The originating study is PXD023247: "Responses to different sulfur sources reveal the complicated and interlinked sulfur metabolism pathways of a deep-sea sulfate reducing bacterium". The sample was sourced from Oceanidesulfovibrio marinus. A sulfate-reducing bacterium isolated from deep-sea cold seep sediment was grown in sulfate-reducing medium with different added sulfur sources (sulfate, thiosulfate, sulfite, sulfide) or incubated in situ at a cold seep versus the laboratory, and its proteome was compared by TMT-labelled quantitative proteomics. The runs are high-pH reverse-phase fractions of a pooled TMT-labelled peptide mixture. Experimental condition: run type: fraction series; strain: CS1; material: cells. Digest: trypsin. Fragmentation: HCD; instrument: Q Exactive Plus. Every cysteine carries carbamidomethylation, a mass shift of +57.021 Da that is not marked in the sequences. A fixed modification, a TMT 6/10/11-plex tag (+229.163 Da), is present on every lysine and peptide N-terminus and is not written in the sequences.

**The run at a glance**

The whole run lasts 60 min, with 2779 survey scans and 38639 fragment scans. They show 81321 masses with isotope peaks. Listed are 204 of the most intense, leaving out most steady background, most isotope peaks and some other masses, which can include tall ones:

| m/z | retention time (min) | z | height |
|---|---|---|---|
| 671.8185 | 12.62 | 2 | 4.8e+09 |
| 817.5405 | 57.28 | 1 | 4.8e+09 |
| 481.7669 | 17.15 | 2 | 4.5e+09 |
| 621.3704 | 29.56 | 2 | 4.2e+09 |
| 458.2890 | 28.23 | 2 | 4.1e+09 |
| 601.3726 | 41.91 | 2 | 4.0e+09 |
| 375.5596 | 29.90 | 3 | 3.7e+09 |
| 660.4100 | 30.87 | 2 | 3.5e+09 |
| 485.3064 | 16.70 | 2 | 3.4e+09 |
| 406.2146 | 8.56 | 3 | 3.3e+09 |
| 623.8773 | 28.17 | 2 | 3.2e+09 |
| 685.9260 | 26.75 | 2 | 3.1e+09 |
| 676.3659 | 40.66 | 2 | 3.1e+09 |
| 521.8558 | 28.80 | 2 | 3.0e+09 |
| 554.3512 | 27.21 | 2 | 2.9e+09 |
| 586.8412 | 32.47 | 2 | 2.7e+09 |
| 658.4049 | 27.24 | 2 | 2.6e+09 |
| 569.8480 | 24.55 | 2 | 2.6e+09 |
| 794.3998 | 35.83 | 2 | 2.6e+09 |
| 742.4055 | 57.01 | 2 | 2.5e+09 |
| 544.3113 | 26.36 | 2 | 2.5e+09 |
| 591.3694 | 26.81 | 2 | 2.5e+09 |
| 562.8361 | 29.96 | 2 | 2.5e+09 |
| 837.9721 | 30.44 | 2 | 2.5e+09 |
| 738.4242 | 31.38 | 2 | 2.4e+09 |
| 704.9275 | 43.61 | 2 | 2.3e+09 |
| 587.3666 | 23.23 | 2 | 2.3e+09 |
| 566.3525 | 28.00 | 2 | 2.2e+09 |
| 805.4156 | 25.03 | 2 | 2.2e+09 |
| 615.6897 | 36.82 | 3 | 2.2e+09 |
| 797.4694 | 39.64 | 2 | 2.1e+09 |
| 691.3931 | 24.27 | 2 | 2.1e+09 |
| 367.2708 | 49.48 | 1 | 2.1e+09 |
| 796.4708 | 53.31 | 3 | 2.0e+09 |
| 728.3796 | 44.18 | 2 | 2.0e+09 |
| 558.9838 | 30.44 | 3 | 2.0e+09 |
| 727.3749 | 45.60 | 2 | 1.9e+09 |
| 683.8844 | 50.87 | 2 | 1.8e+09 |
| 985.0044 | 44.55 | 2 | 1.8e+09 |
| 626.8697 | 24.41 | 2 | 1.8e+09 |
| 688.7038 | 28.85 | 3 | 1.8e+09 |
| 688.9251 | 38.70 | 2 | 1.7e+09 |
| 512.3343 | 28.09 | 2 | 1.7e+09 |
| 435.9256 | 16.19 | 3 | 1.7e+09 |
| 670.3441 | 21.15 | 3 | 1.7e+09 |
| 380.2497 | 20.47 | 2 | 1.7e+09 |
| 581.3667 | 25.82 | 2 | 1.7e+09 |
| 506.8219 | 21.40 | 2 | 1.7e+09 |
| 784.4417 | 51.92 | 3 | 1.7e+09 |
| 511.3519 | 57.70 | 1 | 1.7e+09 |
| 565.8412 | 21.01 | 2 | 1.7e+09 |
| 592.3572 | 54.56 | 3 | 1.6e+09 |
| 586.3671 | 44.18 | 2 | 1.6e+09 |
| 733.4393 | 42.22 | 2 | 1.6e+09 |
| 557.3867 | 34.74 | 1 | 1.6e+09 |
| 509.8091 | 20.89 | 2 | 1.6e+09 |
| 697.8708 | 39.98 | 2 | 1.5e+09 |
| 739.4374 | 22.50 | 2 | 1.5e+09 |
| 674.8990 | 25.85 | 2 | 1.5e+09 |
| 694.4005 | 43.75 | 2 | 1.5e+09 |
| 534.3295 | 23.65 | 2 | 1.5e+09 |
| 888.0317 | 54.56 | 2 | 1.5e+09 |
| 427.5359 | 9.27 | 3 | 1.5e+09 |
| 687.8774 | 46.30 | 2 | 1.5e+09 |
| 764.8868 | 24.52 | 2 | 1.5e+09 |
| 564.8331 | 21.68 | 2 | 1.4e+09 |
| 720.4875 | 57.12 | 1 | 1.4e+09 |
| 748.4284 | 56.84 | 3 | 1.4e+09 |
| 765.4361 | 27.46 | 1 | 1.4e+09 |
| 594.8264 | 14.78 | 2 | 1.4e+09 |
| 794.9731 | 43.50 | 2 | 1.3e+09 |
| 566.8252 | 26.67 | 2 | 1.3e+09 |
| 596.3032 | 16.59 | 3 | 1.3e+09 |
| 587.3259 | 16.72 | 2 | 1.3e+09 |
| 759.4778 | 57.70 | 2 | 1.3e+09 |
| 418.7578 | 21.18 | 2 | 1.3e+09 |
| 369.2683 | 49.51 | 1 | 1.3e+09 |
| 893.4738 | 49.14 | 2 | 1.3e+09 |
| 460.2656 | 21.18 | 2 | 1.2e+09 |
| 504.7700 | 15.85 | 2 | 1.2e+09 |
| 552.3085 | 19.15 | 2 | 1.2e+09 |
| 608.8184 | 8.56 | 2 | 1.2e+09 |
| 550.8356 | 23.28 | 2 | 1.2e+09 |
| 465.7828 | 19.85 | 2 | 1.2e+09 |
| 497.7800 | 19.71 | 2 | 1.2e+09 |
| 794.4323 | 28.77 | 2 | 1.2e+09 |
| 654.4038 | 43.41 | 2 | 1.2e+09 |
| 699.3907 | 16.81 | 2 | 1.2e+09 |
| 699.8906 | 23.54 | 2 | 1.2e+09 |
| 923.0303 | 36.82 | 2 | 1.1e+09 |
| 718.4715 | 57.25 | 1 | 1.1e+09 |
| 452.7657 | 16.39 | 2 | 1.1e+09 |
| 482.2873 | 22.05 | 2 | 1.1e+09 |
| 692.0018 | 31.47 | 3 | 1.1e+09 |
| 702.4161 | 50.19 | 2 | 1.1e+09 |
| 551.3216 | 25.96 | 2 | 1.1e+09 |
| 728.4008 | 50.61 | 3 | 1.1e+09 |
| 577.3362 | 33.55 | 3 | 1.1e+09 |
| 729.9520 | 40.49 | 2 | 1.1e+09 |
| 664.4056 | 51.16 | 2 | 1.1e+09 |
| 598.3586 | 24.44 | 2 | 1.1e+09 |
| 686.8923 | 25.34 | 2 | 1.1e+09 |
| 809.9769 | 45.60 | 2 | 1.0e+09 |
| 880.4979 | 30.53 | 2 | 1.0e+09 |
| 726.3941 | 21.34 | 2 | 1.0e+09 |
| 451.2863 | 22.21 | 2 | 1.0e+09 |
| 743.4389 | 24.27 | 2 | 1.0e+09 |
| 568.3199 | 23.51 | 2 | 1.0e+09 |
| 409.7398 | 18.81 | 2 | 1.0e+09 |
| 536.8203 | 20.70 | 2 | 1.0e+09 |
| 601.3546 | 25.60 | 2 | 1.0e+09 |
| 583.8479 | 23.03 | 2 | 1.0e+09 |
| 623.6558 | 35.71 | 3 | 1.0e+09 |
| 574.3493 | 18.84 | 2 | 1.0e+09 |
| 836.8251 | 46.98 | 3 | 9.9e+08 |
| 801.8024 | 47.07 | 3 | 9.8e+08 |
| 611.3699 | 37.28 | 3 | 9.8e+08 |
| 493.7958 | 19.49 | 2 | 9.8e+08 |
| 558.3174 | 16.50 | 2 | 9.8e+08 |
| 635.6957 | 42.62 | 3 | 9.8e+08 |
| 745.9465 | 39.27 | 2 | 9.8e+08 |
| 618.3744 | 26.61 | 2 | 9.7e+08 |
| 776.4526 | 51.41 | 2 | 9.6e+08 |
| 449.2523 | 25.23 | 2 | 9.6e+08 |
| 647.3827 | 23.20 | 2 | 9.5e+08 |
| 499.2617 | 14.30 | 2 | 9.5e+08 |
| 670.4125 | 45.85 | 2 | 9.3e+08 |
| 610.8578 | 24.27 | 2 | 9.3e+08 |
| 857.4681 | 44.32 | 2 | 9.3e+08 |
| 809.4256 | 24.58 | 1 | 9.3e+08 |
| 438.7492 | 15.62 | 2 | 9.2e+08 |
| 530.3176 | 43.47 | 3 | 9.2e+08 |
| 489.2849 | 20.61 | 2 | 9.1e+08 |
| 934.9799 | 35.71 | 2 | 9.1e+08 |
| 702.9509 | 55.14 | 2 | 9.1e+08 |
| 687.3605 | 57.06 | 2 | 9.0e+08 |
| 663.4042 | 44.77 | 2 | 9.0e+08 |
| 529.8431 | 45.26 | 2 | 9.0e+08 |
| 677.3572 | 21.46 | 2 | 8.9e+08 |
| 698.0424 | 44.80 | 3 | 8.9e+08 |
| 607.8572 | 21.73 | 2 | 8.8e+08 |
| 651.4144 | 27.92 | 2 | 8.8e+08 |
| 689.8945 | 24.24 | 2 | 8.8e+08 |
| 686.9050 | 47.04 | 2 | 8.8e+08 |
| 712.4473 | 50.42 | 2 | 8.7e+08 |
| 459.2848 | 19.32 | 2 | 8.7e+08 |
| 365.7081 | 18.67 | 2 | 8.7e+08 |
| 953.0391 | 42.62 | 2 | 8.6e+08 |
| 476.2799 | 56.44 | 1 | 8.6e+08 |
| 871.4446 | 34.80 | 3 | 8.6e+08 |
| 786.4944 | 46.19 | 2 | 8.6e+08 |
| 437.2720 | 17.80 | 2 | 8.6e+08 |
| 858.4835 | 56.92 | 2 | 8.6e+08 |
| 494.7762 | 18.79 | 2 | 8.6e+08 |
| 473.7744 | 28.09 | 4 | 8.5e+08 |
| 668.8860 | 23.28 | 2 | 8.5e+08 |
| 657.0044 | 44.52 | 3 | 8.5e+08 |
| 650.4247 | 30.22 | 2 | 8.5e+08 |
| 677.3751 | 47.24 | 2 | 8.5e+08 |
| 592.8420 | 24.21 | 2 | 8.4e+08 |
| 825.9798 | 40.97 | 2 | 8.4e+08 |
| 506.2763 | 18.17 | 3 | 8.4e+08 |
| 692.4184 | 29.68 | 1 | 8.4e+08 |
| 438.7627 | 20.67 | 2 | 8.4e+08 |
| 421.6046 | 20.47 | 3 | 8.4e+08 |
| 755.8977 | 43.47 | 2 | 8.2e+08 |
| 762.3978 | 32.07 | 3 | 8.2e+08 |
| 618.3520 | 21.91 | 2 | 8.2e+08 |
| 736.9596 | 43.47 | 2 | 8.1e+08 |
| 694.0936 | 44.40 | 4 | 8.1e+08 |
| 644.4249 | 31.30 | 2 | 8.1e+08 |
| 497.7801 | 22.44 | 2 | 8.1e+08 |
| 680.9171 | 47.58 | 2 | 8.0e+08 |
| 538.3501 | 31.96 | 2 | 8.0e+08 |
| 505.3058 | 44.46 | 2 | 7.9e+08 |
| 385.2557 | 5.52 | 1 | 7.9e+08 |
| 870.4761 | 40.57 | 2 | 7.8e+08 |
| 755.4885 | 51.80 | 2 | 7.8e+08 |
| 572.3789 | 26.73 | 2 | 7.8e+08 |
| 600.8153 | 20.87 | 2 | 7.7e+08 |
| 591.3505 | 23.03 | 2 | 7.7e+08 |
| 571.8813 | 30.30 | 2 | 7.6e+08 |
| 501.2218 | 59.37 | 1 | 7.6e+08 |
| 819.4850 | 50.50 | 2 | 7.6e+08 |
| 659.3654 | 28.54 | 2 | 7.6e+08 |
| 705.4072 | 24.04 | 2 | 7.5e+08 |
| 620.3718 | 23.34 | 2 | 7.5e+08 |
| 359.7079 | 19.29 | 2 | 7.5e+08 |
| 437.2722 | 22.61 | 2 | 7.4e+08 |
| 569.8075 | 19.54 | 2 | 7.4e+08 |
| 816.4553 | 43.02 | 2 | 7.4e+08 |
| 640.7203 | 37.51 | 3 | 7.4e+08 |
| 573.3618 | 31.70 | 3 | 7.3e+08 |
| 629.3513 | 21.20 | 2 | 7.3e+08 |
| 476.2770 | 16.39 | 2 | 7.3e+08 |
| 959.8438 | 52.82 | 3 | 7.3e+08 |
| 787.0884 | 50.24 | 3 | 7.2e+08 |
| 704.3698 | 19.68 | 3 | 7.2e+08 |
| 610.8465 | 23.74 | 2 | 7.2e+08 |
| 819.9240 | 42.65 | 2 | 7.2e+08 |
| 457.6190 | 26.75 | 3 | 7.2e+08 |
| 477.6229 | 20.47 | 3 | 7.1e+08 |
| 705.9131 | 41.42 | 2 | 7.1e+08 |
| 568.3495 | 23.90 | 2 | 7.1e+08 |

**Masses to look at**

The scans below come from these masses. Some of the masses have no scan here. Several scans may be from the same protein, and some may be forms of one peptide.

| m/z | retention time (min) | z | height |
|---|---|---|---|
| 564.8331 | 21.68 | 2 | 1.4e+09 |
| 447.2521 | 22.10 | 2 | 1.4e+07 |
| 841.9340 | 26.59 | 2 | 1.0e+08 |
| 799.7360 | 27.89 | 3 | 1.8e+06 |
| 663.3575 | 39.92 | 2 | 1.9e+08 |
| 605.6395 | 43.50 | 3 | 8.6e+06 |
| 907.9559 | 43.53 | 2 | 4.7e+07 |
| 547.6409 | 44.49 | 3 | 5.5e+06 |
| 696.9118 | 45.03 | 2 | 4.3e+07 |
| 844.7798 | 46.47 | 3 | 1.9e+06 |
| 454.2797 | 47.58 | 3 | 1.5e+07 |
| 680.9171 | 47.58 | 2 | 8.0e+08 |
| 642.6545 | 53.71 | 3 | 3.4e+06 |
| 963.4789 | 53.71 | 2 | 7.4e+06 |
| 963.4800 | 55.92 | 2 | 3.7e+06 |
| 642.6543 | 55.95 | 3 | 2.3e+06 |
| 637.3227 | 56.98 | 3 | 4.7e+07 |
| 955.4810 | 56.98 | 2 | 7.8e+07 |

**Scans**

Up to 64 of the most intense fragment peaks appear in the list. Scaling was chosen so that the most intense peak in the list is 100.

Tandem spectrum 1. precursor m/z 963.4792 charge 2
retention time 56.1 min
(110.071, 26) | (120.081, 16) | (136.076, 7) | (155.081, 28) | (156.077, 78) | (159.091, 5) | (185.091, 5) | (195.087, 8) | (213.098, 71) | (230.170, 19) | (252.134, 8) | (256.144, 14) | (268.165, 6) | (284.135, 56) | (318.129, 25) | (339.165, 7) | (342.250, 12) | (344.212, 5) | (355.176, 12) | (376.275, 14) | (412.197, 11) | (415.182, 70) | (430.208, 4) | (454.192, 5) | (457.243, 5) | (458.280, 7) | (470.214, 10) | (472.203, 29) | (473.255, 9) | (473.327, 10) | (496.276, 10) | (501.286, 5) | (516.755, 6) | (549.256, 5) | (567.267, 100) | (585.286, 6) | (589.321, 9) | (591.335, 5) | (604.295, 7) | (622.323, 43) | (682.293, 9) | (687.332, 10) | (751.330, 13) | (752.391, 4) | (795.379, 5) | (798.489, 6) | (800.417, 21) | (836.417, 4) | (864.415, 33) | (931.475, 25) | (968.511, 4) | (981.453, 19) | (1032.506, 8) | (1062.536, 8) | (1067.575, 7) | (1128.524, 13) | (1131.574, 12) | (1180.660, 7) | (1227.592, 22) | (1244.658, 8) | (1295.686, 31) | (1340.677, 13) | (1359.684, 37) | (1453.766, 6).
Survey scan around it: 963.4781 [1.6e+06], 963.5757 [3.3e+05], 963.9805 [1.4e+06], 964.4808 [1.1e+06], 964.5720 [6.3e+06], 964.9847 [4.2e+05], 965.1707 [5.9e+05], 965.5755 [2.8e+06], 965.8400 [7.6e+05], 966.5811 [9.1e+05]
Top candidate: NEMM[Oxidation]LPAVLDPWAGH (very high)
Peak annotations: 567.27 [y5], 156.08 [y1], 213.10 [y2], 284.14 [y3], 1359.68 [b10], 864.42 [b5], 1295.69 [b10-64], 110.07 [Imm-H], 931.48 [parent-64^2], 800.42 [b5-64], 230.17 [tag ion], 751.33 [b4], 1131.57 [b8], 355.18 [internal PWA], 412.20 [internal PWAG], 687.33 [b4-64], 470.21 [y4], 496.28 [internal PAVLD], 682.29 [y6], 473.26 [b2], 1032.51 [b7], 1244.66 [b9], 1062.54 [y10], 195.09 [y2-18], 1067.58 [b8-64], 1180.66 [b9-64], 604.30 [b3], 268.17 [internal PAV], 159.09 [Imm-W], 344.21 [b1], 795.38 [y7], 968.51 [b7-64], 836.42 [a5]

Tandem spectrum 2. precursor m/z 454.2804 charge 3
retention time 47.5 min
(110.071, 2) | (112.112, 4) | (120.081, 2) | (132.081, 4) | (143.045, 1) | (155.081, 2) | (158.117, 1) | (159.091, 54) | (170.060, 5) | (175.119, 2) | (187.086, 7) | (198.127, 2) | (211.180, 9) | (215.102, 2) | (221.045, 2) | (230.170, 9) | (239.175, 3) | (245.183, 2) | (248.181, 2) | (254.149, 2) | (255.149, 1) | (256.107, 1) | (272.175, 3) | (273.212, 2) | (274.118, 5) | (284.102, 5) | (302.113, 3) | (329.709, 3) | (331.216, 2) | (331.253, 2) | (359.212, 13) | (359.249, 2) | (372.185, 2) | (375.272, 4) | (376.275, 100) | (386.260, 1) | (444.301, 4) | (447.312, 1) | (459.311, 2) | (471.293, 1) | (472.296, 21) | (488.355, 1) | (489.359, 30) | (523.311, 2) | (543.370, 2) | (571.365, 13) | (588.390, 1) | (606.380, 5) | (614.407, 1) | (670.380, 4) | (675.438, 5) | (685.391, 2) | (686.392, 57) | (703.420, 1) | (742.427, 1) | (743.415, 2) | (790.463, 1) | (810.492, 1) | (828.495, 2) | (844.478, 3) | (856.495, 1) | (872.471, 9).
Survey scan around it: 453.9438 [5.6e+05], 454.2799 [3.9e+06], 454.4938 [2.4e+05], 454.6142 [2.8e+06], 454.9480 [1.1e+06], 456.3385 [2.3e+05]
Top candidate: EIVDWIK (very high)
Peak annotations: 376.28 [y1], 686.39 [b4], 159.09 [Imm-W], 489.36 [y2], 472.30 [b2], 571.37 [b3], 359.21 [b1], 230.17 [tag ion], 872.47 [b5], 274.12 [internal DW-28], 675.44 [y3], 444.30 [a2], 302.11 [internal DW], 844.48 [a5], 329.71 [y3-17^2], 543.37 [a3], 245.18 [y2^2], 331.22 [a1], 359.25 [y1-17], 215.10 [internal VD], 790.46 [y4]

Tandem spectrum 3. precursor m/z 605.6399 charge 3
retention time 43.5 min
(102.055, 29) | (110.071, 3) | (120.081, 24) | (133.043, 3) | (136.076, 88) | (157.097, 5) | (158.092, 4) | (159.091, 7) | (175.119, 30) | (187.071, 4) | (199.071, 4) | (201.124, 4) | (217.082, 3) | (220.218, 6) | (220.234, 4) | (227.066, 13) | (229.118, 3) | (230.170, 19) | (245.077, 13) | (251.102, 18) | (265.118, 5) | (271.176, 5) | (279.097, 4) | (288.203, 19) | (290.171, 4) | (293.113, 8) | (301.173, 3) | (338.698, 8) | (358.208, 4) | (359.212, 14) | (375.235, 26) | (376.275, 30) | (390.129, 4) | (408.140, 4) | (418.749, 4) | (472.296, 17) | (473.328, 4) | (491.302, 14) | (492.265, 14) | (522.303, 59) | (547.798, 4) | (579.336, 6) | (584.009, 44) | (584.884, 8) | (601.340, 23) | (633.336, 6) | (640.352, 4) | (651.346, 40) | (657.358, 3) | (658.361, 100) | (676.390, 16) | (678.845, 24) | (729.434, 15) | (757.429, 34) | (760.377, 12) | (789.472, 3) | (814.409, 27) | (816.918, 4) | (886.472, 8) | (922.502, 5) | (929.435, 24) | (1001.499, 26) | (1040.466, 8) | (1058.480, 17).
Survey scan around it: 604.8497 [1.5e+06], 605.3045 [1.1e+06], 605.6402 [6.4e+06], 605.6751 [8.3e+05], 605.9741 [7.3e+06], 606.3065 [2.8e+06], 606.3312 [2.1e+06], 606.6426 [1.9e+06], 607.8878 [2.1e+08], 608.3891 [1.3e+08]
Top candidate: ELEGVEDYEFSLR (very high)
Peak annotations: 658.36 [b4], 136.08 [Imm-Y], 522.30 [y4], 651.35 [y5], 757.43 [b5], 175.12 [y1], 102.06 [Imm-E], 814.41 [y6], 375.24 [y3], 1001.50 [b7], 929.44 [y7], 120.08 [Imm-F], 601.34 [b3], 288.20 [y2], 230.17 [tag ion], 251.10 [internal DY-28], 472.30 [b2], 1058.48 [y8], 729.43 [a5], 359.21 [b1], 227.07 [internal ED-18], 245.08 [internal ED], 293.11 [internal YE], 1040.47 [y8-18], 886.47 [b6], 633.34 [y5-18], 271.18 [y2-17], 265.12 [internal YE-28], 157.10 [internal GV], 358.21 [y3-17], 201.12 [internal SL], 158.09 [y1-17], 187.07 [internal EG], 279.10 [internal DY], 390.13 [internal EDY-18], 408.14 [internal EDY], 640.35 [b4-18], 217.08 [internal ED-28], 229.12 [internal VE]

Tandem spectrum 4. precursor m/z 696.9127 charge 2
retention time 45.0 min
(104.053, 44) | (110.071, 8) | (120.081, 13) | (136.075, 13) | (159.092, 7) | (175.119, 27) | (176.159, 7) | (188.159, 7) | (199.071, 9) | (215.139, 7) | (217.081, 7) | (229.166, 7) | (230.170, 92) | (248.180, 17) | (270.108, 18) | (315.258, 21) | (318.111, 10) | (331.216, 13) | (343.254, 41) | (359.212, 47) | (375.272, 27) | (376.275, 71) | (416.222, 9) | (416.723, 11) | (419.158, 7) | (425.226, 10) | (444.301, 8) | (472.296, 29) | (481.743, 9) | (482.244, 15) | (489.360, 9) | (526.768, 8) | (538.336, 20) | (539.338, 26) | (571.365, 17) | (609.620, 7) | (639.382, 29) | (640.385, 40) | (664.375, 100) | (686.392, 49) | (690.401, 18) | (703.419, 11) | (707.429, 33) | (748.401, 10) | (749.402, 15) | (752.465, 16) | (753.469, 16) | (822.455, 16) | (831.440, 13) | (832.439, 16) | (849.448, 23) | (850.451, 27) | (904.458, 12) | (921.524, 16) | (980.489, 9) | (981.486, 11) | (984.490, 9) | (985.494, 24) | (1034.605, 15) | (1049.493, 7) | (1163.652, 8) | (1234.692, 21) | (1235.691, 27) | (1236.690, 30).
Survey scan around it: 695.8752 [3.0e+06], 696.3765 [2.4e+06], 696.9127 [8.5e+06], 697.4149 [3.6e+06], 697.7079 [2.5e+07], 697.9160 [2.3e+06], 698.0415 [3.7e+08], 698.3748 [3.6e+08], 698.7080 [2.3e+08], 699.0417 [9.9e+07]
Relative to scan 2, the neutral mass is about 31.99 Da heavier. Recurring here: that scan's b1, b2, b3, b4, y1 and y2. Moved by the same mass: scan 2's b5 to 904.46, y3 to 707.43, y4 to 822.46.
Top candidate: EIVDW[Dioxidation]IK (high)
Peak annotations: 230.17 [tag ion], 376.28 [y1], 686.39 [b4], 359.21 [b1], 707.43 [y3], 472.30 [b2], 690.40 [y3-17], 571.37 [b3], 822.46 [y4], 921.52 [y5], 1034.61 [y6], 331.22 [a1], 904.46 [b5], 489.36 [y2], 444.30 [a2], 159.09 [Imm-W]

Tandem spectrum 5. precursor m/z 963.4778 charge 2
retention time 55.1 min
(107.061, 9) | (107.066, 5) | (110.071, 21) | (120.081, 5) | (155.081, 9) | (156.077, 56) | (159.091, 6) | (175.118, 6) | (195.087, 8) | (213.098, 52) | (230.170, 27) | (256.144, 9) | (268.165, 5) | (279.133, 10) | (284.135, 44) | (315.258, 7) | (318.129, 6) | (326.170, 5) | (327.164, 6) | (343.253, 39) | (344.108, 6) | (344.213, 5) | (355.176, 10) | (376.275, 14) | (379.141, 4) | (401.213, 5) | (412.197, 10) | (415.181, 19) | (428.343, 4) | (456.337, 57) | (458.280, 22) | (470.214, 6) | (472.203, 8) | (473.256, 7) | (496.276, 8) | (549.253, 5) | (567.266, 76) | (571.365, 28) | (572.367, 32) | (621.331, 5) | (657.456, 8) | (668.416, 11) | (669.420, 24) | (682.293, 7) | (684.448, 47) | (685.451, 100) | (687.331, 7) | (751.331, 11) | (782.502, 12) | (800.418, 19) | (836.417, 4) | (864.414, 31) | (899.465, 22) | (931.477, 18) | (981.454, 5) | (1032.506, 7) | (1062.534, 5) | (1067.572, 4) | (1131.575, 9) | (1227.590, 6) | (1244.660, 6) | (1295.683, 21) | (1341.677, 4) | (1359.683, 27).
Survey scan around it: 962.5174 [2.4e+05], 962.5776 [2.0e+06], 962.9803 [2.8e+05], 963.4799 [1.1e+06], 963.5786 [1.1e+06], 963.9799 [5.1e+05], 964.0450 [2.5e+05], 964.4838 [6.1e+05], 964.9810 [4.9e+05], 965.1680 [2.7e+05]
The same precursor as scan 1. Recurring here: scan 1's b10, y1, y2, y3, y4, y5, y6 and y10.
Top candidate: NEMM[Oxidation]LPAVLDPWAGH (low); else NEM[Oxidation]MLPAVLDPWAGH (low)
The peaks do not settle the modification site.
Peak annotations under the best match: 567.27 [y5], 156.08 [y1], 213.10 [y2], 284.14 [y3], 864.41 [b5], 1359.68 [b10], 230.17 [tag ion], 1295.68 [b10-64], 110.07 [Imm-H], 800.42 [b5-64], 931.48 [parent-64^2], 751.33 [b4], 412.20 [internal PWAG], 355.18 [internal PWA], 1131.58 [b8], 195.09 [y2-18], 496.28 [internal PAVLD], 1032.51 [b7], 687.33 [b4-64], 682.29 [y6], 473.26 [b2], 159.09 [Imm-W], 1244.66 [b9], 470.21 [y4], 326.17 [internal LDP], 344.21 [b1], 1062.53 [y10], 268.17 [internal PAV], 836.42 [a5], 1067.57 [b8-64], 1341.68 [b10-18]

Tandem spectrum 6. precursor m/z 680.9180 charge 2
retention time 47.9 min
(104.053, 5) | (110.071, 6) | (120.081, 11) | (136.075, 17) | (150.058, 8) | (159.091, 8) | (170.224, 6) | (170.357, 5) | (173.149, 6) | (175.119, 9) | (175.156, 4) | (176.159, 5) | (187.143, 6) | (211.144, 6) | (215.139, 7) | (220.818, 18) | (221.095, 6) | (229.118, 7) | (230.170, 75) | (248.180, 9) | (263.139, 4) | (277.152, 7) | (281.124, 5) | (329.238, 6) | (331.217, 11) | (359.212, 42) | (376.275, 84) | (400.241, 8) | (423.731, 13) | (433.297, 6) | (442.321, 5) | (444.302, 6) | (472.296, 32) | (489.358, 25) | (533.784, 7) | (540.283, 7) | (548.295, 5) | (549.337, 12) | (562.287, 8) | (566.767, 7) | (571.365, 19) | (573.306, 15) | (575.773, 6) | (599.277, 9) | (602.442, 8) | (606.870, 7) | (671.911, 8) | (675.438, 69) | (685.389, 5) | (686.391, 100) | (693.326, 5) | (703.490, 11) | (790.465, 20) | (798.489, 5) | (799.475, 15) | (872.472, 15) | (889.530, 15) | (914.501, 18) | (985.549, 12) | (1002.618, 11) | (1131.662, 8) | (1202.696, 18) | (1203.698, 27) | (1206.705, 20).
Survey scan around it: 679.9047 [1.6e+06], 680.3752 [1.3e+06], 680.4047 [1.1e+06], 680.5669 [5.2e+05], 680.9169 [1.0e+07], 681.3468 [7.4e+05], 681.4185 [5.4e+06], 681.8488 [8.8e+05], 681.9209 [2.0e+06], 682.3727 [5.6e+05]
The same neutral mass as scan 2, at another charge and at about the same time. Recurring here: that scan's b2, b3, b4, b5, y1, y2, y3 and y4.
Top candidate: EIVDWIK (very high)
Peak annotations: 686.39 [b4], 376.28 [y1], 230.17 [tag ion], 675.44 [y3], 359.21 [b1], 472.30 [b2], 489.36 [y2], 790.47 [y4], 571.37 [b3], 889.53 [y5], 872.47 [b5], 985.55 [b6], 1002.62 [y6], 331.22 [a1], 159.09 [Imm-W], 671.91 [parent-18^2], 444.30 [a2]

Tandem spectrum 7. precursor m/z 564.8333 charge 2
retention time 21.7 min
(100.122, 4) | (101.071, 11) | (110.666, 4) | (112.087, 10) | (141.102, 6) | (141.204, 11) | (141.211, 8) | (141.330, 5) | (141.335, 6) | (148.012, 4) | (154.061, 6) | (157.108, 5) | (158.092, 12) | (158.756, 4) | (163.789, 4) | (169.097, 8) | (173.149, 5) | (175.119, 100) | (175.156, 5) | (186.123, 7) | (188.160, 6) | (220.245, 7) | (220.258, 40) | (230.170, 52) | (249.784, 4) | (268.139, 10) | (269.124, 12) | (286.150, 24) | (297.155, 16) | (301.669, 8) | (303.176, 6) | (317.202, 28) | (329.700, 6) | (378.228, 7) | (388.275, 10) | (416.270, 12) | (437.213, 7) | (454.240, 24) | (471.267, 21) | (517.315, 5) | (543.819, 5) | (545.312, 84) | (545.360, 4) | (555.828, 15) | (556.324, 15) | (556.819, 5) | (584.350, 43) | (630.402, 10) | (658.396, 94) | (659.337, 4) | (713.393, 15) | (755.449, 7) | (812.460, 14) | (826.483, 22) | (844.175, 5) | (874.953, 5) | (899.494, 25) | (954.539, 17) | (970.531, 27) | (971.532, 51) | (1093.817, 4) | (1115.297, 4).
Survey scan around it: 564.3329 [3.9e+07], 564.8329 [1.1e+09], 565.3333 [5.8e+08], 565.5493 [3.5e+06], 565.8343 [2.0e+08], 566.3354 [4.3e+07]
Top candidate: SVELPAQR (very high)
Peak annotations: 175.12 [y1], 658.40 [b4], 545.31 [b3], 230.17 [tag ion], 584.35 [y5], 317.20 [b1], 286.15 [y2-17], 454.24 [y4-17], 826.48 [b6], 471.27 [y4], 954.54 [b7], 297.16 [internal PAQ], 713.39 [y6], 556.32 [parent-18^2 M+1], 555.83 [parent-18^2], 812.46 [y7], 416.27 [b2], 158.09 [y1-17], 101.07 [Imm-Q], 112.09 [Imm-R-17], 388.28 [a2], 630.40 [a4], 169.10 [internal PA], 755.45 [b5], 141.10 [internal PA-28], 303.18 [y2], 157.11 [y1-18], 517.32 [a3]

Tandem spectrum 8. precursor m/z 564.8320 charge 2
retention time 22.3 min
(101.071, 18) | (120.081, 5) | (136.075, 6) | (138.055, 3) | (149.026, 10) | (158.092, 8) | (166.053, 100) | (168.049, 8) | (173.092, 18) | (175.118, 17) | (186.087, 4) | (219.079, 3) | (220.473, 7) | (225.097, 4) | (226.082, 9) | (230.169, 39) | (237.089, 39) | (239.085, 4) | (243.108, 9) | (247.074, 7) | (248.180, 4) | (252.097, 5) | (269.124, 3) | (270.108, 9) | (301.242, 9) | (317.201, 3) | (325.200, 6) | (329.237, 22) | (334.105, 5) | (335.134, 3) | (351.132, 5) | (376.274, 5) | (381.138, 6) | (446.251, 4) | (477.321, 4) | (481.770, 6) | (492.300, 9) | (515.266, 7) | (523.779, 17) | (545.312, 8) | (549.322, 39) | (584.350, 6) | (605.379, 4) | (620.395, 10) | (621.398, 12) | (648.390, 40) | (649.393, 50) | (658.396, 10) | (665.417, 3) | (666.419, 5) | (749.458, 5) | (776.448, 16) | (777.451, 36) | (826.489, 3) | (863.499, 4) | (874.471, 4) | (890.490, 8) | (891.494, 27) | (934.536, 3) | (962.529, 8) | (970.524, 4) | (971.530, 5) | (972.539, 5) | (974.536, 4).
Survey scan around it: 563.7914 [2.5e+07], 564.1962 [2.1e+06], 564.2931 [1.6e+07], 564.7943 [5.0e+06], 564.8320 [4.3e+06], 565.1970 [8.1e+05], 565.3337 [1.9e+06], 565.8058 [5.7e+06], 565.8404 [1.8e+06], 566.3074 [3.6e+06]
The same precursor as scan 7. The peaks in common include scan 7's b1, b3, b4, b6, y1 and y5.
Top candidate: SVELPAQR (high)
Peak annotations: 230.17 [tag ion], 101.07 [Imm-Q], 175.12 [y1], 658.40 [b4], 158.09 [y1-17], 545.31 [b3], 584.35 [y5], 317.20 [b1], 826.49 [b6]

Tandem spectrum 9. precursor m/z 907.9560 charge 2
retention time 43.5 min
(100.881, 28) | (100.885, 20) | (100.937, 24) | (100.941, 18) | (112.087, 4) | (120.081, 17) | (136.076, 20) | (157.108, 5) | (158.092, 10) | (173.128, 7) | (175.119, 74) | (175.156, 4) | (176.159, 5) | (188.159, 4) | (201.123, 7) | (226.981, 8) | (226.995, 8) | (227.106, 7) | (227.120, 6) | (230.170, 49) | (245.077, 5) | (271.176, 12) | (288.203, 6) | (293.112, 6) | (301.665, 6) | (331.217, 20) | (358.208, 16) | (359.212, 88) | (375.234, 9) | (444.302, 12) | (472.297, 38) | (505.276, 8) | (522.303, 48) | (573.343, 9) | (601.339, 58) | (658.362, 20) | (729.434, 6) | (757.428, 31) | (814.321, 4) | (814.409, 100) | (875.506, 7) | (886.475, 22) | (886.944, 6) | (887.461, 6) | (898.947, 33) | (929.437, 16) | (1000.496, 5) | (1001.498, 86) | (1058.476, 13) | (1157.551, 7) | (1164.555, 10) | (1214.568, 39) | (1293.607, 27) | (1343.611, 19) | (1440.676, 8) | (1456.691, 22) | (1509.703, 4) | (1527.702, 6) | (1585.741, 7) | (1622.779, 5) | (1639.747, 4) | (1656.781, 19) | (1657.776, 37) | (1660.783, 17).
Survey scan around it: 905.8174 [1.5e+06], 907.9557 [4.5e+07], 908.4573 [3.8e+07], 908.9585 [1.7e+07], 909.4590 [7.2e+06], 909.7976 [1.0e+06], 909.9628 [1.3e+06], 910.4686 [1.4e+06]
Same neutral mass as scan 3, at another charge and at about the same time. Recurring here: scan 3's b7, y1, y2, y3, y4, y6, y7 and y8.
Top candidate: ELEGVEDYEFSLR (very high)
Peak annotations: 814.41 [y6], 359.21 [b1], 1001.50 [b7], 175.12 [y1], 601.34 [b3], 230.17 [tag ion], 522.30 [y4], 1214.57 [y10], 472.30 [b2], 898.95 [parent-18^2], 757.43 [b5], 1293.61 [b9], 886.48 [b6], 1456.69 [y12], 136.08 [Imm-Y], 331.22 [a1], 658.36 [b4], 1343.61 [y11], 120.08 [Imm-F], 358.21 [y3-17], 929.44 [y7], 1058.48 [y8], 444.30 [a2], 271.18 [y2-17], 158.09 [y1-17], 1164.56 [b8], 375.23 [y3], 573.34 [a3], 505.28 [y4-17], 1440.68 [b10], 173.13 [internal SL-28], 201.12 [internal SL], 1157.55 [y9], 293.11 [internal YE], 729.43 [a5], 1527.70 [b11], 288.20 [y2], 245.08 [internal ED], 1622.78 [b12-18], 157.11 [y1-18], 1509.70 [b11-18], 112.09 [Imm-R-17]

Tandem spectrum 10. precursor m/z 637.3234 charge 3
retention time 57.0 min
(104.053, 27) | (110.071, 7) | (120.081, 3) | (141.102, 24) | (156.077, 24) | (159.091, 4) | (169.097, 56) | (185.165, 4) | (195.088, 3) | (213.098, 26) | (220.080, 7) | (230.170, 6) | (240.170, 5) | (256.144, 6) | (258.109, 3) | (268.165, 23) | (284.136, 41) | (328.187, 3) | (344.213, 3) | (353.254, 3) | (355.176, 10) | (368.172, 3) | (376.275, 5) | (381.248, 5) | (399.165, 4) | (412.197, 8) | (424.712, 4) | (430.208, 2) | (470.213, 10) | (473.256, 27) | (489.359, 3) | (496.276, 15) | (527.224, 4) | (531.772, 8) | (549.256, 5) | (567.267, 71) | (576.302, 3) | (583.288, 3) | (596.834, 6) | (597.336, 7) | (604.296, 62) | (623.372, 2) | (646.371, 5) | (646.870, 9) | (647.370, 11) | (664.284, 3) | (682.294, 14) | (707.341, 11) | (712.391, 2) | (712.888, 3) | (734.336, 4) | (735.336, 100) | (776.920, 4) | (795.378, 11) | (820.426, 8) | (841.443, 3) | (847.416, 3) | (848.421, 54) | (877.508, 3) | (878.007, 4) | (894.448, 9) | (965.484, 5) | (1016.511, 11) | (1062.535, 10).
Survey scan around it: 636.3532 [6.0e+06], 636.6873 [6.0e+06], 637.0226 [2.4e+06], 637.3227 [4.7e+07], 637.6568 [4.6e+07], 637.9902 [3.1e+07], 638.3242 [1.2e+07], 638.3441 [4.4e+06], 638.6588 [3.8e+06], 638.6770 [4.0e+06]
Against scan 1, this peptide measures about 16.00 Da lighter. The peaks in common include scan 1's y1, y2, y3, y4, y5, y6, y7 and y10. Moved by the same mass: that scan's b4 to 735.34, b5 to 848.42, b7 to 1016.51.
Top candidate: NEMMLPAVLDPWAGH (very high)
Peak annotations: 735.34 [b4], 567.27 [y5], 604.30 [b3], 169.10 [internal PA], 848.42 [b5], 284.14 [y3], 104.05 [Imm-M], 473.26 [b2], 213.10 [y2], 156.08 [y1], 141.10 [internal PA-28], 268.17 [internal PAV], 496.28 [internal PAVLD], 682.29 [y6], 795.38 [y7], 707.34 [a4], 1016.51 [b7], 355.18 [internal PWA], 1062.54 [y10], 470.21 [y4], 894.45 [y8], 531.77 [y10^2], 820.43 [a5], 412.20 [internal PWAG], 110.07 [Imm-H], 230.17 [tag ion], 381.25 [internal LPAV], 965.48 [y9], 159.09 [Imm-W], 399.17 [internal DPW], 195.09 [y2-18], 328.19 [internal VLD], 344.21 [b1], 664.28 [y6-18], 576.30 [a3]

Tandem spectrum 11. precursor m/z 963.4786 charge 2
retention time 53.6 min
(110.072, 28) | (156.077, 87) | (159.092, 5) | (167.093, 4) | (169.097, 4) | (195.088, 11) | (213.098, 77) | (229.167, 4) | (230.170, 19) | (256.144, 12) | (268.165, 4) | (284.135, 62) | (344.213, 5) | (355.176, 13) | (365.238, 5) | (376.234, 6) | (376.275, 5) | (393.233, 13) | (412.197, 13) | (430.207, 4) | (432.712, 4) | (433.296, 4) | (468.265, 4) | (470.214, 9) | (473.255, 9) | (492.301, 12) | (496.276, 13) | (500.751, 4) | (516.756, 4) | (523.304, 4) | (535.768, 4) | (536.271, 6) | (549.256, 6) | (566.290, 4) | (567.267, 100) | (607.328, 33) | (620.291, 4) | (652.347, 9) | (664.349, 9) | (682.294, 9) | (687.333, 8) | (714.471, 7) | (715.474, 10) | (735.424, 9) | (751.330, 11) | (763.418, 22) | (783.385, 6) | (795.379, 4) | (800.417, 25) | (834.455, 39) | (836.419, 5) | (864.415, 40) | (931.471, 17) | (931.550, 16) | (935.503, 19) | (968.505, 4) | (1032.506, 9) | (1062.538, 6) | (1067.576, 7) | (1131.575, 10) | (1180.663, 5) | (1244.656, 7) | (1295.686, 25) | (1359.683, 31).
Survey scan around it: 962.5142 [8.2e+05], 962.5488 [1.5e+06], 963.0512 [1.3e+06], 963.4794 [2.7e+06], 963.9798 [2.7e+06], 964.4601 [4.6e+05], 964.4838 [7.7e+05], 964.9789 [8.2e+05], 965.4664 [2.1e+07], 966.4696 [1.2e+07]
Same precursor as scan 1, but 2 min earlier. A modification may sit on another residue here, which would move the fragments between the two sites. The peaks in common include scan 1's y1, y2, y3, y4, y5, y6, y7 and y10.
Top candidate: NEM[Oxidation]MLPAVLDPWAGH (high)
Peak annotations: 567.27 [y5], 156.08 [y1], 213.10 [y2], 284.14 [y3], 864.42 [b5], 1359.68 [b10], 110.07 [Imm-H], 800.42 [b5-64], 1295.69 [b10-64], 230.17 [tag ion], 931.47 [parent-64^2], 355.18 [internal PWA], 412.20 [internal PWAG], 496.28 [internal PAVLD], 751.33 [b4], 195.09 [y2-18], 1131.58 [b8], 470.21 [y4], 1032.51 [b7], 473.26 [b2], 682.29 [y6], 687.33 [b4-64], 1244.66 [b9], 1067.58 [b8-64], 1062.54 [y10], 344.21 [b1], 159.09 [Imm-W], 1180.66 [b9-64], 836.42 [a5], 268.17 [internal PAV], 795.38 [y7], 968.51 [b7-64], 620.29 [b3], 169.10 [internal PA]

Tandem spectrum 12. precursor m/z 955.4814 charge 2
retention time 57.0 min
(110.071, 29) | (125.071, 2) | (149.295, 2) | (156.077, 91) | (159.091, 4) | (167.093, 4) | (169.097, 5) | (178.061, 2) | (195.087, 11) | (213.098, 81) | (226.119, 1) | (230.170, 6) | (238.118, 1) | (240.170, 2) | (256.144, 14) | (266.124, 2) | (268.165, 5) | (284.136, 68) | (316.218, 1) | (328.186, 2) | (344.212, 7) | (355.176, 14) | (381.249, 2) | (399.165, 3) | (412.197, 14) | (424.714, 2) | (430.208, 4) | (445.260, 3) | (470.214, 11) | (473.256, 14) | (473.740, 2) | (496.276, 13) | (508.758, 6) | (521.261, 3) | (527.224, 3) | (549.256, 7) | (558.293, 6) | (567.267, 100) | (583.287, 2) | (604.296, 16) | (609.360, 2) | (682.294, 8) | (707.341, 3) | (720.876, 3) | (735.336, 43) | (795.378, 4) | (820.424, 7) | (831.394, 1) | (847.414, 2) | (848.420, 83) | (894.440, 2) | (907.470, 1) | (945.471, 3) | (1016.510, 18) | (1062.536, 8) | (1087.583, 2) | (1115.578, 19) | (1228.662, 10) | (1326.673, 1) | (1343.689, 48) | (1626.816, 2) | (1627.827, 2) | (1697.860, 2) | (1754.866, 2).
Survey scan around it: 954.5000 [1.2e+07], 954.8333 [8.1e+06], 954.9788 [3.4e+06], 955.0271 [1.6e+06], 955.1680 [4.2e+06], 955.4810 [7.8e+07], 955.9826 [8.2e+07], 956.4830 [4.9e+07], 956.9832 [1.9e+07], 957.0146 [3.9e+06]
The same neutral mass as scan 10, at another charge and at about the same time. Recurring here: that scan's y2, y3, y4, y5, y6, y7, y8 and y10.
Top candidate: NEMMLPAVLDPWAGH (very high)
Peak annotations: 567.27 [y5], 156.08 [y1], 848.42 [b5], 213.10 [y2], 284.14 [y3], 1343.69 [b10], 735.34 [b4], 110.07 [Imm-H], 1115.58 [b8], 1016.51 [b7], 604.30 [b3], 412.20 [internal PWAG], 355.18 [internal PWA], 473.26 [b2], 496.28 [internal PAVLD], 470.21 [y4], 195.09 [y2-18], 1228.66 [b9], 682.29 [y6], 1062.54 [y10], 344.21 [b1], 820.42 [a5], 230.17 [tag ion], 169.10 [internal PA], 268.17 [internal PAV], 159.09 [Imm-W], 795.38 [y7], 707.34 [a4], 399.17 [internal DPW], 445.26 [a2], 945.47 [b6], 266.12 [y3-18], 1697.86 [b13], 1754.87 [b14], 1087.58 [a8], 328.19 [internal VLD], 1627.83 [b12 M+1], 381.25 [internal LPAV], 894.44 [y8], 1626.82 [b12], 831.39 [b5-17], 316.22 [a1], 1326.67 [b10-17]

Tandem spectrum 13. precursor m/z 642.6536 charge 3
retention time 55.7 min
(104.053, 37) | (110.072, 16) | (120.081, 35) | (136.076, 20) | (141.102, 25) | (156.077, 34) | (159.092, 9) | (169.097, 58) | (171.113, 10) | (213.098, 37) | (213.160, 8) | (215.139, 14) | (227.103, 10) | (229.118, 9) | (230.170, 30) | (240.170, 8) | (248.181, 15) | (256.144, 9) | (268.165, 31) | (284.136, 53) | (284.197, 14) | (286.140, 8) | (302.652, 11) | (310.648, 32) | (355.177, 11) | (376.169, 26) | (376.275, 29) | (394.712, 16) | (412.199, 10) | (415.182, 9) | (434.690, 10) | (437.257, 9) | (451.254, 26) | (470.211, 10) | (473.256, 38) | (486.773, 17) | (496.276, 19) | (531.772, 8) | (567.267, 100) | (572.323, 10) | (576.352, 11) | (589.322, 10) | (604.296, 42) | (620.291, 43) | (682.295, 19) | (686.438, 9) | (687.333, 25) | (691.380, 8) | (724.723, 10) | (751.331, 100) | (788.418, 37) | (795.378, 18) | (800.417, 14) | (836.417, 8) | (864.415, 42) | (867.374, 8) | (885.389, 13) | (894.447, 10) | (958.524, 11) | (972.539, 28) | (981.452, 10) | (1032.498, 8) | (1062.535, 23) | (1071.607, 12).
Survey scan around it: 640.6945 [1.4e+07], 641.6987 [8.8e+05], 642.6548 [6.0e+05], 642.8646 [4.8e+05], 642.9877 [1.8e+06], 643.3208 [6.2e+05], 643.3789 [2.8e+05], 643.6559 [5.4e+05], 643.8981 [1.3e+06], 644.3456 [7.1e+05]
The same neutral mass as scan 11, in a different charge state, but 2 min later. Recurring here: scan 11's y1, y2, y3, y4, y5, y6, y7 and y10.
Top candidate: NEM[Oxidation]MLPAVLDPWAGH (moderate); else NEMM[Oxidation]LPAVLDPWAGH (very low)
The peaks do not settle the modification site.
Peak annotations under the best match: 751.33 [b4], 567.27 [y5], 169.10 [internal PA], 284.14 [y3], 620.29 [b3], 864.42 [b5], 473.26 [b2], 213.10 [y2], 104.05 [Imm-M], 156.08 [y1], 268.17 [internal PAV], 230.17 [tag ion], 687.33 [b4-64], 141.10 [internal PA-28], 1062.54 [y10], 682.30 [y6], 496.28 [internal PAVLD], 795.38 [y7], 110.07 [Imm-H], 284.20 [internal AVL], 800.42 [b5-64], 355.18 [internal PWA], 470.21 [y4], 894.45 [y8], 412.20 [internal PWAG], 171.11 [internal AV], 159.09 [Imm-W], 229.12 [internal LD], 1032.50 [b7], 531.77 [y10^2], 213.16 [internal VL], 836.42 [a5]

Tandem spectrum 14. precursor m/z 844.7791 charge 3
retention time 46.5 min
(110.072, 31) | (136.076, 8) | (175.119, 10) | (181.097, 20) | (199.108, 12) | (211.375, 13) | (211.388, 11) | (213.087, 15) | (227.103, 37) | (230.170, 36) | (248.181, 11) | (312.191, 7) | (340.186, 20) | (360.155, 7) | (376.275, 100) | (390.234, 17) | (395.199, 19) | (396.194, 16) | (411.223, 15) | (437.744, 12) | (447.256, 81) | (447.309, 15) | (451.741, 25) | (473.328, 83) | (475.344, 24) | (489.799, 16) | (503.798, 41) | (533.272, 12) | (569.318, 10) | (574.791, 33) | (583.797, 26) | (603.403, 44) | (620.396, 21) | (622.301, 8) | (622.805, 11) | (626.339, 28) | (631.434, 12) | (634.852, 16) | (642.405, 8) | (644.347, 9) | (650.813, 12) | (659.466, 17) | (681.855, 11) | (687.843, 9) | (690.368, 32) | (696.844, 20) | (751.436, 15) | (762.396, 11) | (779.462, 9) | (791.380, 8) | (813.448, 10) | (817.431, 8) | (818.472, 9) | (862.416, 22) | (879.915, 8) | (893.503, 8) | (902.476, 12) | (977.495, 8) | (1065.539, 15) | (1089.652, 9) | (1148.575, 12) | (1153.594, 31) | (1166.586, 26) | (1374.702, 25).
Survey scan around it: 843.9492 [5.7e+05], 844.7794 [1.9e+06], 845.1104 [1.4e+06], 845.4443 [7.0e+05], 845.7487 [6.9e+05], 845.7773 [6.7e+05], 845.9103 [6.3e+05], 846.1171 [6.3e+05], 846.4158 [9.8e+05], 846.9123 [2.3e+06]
Top candidate: ELLGHNIMNQPSSMMFPK (very high)
Peak annotations: 376.28 [y1], 473.33 [y2], 447.26 [b6^2], 503.80 [b7^2], 230.17 [tag ion], 690.37 [b10^2], 110.07 [Imm-H], 1153.59 [y8], 626.34 [b9^2], 620.40 [y3], 390.23 [b5^2], 751.44 [y4], 681.86 [b10-17^2], 569.32 [b8^2], 779.46 [b5], 642.41 [b4], 893.50 [b6]

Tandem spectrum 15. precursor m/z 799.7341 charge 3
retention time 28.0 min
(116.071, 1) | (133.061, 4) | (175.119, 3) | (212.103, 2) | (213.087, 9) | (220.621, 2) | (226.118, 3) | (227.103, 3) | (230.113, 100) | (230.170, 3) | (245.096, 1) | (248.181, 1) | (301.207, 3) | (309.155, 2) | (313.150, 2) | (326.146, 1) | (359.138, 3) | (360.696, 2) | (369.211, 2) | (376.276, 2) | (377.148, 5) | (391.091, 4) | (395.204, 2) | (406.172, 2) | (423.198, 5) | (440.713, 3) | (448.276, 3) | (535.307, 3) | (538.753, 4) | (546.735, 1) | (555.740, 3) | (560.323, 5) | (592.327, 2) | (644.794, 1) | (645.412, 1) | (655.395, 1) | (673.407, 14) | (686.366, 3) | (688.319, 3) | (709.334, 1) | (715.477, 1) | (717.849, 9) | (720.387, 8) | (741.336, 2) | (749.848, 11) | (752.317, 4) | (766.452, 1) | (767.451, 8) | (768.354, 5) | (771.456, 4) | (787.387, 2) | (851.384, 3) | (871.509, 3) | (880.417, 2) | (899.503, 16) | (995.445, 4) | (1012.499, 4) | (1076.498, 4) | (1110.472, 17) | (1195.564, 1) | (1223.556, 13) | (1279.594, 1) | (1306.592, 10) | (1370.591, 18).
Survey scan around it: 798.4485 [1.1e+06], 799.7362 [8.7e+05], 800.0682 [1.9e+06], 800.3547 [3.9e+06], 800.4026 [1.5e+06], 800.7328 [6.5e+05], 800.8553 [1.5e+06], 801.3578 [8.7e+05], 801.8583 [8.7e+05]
Top candidate: ATGTLPEPPNNPQVGM[Oxidation]QNMR (low); else ATGTLPEPPNNPQVGMQNM[Oxidation]R (low)
The peaks do not settle the modification site.
Peak annotations under the best match: 899.50 [b7], 673.41 [b5], 749.85 [y13^2], 717.85 [y13-64^2], 560.32 [b4], 1076.50 [y9], 538.75 [y9^2], 752.32 [y6], 1012.50 [y9-64], 230.17 [tag ion], 301.21 [b1], 871.51 [a7], 851.38 [y7], 688.32 [y6-64], 175.12 [y1], 787.39 [y7-64], 741.34 [y13-17^2], 645.41 [a5], 655.40 [b5-18]

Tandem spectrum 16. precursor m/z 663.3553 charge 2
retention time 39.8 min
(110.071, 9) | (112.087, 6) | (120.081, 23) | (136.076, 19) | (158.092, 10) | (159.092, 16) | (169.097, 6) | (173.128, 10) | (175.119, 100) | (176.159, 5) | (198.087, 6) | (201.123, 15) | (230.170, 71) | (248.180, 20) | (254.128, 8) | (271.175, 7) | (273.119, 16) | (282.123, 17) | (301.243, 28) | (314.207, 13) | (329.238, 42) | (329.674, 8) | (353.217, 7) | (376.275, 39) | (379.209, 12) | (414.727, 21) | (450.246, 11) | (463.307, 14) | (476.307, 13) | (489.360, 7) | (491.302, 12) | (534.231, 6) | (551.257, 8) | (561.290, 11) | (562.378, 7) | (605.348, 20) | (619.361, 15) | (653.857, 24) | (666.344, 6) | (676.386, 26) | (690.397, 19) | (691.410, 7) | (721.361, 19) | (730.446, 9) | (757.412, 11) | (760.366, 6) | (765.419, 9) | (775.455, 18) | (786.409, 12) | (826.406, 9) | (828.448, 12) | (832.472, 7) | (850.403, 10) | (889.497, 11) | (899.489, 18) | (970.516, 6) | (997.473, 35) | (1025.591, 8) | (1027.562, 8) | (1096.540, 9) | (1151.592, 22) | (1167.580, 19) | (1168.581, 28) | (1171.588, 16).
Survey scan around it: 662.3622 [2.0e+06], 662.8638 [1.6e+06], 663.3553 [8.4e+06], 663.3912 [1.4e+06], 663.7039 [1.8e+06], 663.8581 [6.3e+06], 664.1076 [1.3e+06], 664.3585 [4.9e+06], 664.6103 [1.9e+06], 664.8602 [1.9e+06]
Top candidate: VFEAVGGFDR (very high)
Peak annotations: 175.12 [y1], 230.17 [tag ion], 329.24 [b1], 997.47 [y9], 301.24 [a1], 676.39 [b4], 120.08 [Imm-F], 1151.59 [b9], 605.35 [b3], 721.36 [y7], 775.46 [b5], 273.12 [y2-17], 476.31 [b2], 889.50 [b7], 158.09 [y1-17], 850.40 [y8], 551.26 [y5], 832.47 [b6], 534.23 [y5-17], 112.09 [Imm-R-17]

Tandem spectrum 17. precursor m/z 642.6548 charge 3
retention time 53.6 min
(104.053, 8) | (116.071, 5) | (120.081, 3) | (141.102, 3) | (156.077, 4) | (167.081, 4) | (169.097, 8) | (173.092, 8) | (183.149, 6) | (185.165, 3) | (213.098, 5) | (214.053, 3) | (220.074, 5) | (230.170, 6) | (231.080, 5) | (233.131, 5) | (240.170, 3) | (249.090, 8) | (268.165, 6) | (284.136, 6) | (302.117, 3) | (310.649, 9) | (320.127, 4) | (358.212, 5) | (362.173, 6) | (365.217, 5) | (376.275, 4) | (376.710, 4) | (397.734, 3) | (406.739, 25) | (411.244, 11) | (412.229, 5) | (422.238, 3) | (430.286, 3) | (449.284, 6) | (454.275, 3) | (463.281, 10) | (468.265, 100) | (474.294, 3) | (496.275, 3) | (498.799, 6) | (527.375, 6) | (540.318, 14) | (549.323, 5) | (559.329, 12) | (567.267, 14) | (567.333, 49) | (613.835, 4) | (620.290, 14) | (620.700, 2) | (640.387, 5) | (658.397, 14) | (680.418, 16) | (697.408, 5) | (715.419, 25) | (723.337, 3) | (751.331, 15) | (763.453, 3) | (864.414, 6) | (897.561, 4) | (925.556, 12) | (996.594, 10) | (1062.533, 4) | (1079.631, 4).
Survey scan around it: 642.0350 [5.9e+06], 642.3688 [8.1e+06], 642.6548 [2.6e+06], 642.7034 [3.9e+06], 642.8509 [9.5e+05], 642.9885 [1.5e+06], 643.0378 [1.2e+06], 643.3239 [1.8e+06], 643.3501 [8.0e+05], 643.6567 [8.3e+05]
Same neutral mass as scan 11, in a different charge state and at about the same time. Recurring here: that scan's b3, b4, b5, y1, y2, y3, y5 and y10.
Top candidate: NEM[Oxidation]MLPAVLDPWAGH (high)
Peak annotations: 751.33 [b4], 620.29 [b3], 567.27 [y5], 104.05 [Imm-M], 230.17 [tag ion], 864.41 [b5], 284.14 [y3], 213.10 [y2], 1062.53 [y10], 156.08 [y1], 723.34 [a4]

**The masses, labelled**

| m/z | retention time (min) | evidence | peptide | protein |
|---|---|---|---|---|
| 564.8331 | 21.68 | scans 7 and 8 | SVELPAQR | Electron transfer flavoprotein subunit beta (A0A6P1ZL71) |
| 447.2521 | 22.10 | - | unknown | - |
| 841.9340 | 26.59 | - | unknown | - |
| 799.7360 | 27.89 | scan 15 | ATGTLPEPPNNPQVGM[Oxidation]QNMR (site uncertain) | Electron transfer flavoprotein subunit beta (A0A6P1ZL71) |
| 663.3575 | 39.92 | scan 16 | VFEAVGGFDR | Glycosyltransferase family 2 protein (A0A6P1ZLW8) |
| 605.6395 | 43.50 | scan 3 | ELEGVEDYEFSLR | Glycosyltransferase family 2 protein (A0A6P1ZLW8) |
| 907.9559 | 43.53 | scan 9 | ELEGVEDYEFSLR | Glycosyltransferase family 2 protein (A0A6P1ZLW8) |
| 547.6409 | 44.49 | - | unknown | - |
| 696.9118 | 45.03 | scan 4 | EIVDW[Dioxidation]IK | Electron transfer flavoprotein subunit beta (A0A6P1ZL71) |
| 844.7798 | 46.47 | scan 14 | ELLGHNIMNQPSSMMFPK | Glycosyltransferase family 2 protein (A0A6P1ZLW8) |
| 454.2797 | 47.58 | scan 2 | EIVDWIK | Electron transfer flavoprotein subunit beta (A0A6P1ZL71) |
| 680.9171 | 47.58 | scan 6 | EIVDWIK | Electron transfer flavoprotein subunit beta (A0A6P1ZL71) |
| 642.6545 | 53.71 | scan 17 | NEM[Oxidation]MLPAVLDPWAGH | Electron transfer flavoprotein subunit beta (A0A6P1ZL71) |
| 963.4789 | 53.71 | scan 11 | NEM[Oxidation]MLPAVLDPWAGH | Electron transfer flavoprotein subunit beta (A0A6P1ZL71) |
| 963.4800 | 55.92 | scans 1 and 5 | NEMM[Oxidation]LPAVLDPWAGH | Electron transfer flavoprotein subunit beta (A0A6P1ZL71) |
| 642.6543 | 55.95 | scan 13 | NEM[Oxidation]MLPAVLDPWAGH (site uncertain) | Electron transfer flavoprotein subunit beta (A0A6P1ZL71) |
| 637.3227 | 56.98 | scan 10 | NEMMLPAVLDPWAGH | Electron transfer flavoprotein subunit beta (A0A6P1ZL71) |
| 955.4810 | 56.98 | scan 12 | NEMMLPAVLDPWAGH | Electron transfer flavoprotein subunit beta (A0A6P1ZL71) |

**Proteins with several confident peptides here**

- Scans 1, 2, 4, 5, 6, 7, 8, 10, 11, 12, 13, 15 and 17: 4 peptides of Electron transfer flavoprotein subunit beta (DQK91_00990, A0A6P1ZL71). These scans cover residues 32-46, 194-213, 236-243 and 260-266 of its 267 residues.
- Scans 3, 9, 14 and 16: 3 peptides of Glycosyltransferase family 2 protein (DQK91_06505, A0A6P1ZLW8). These scans cover residues 143-160 and 162-184 of its 306 residues.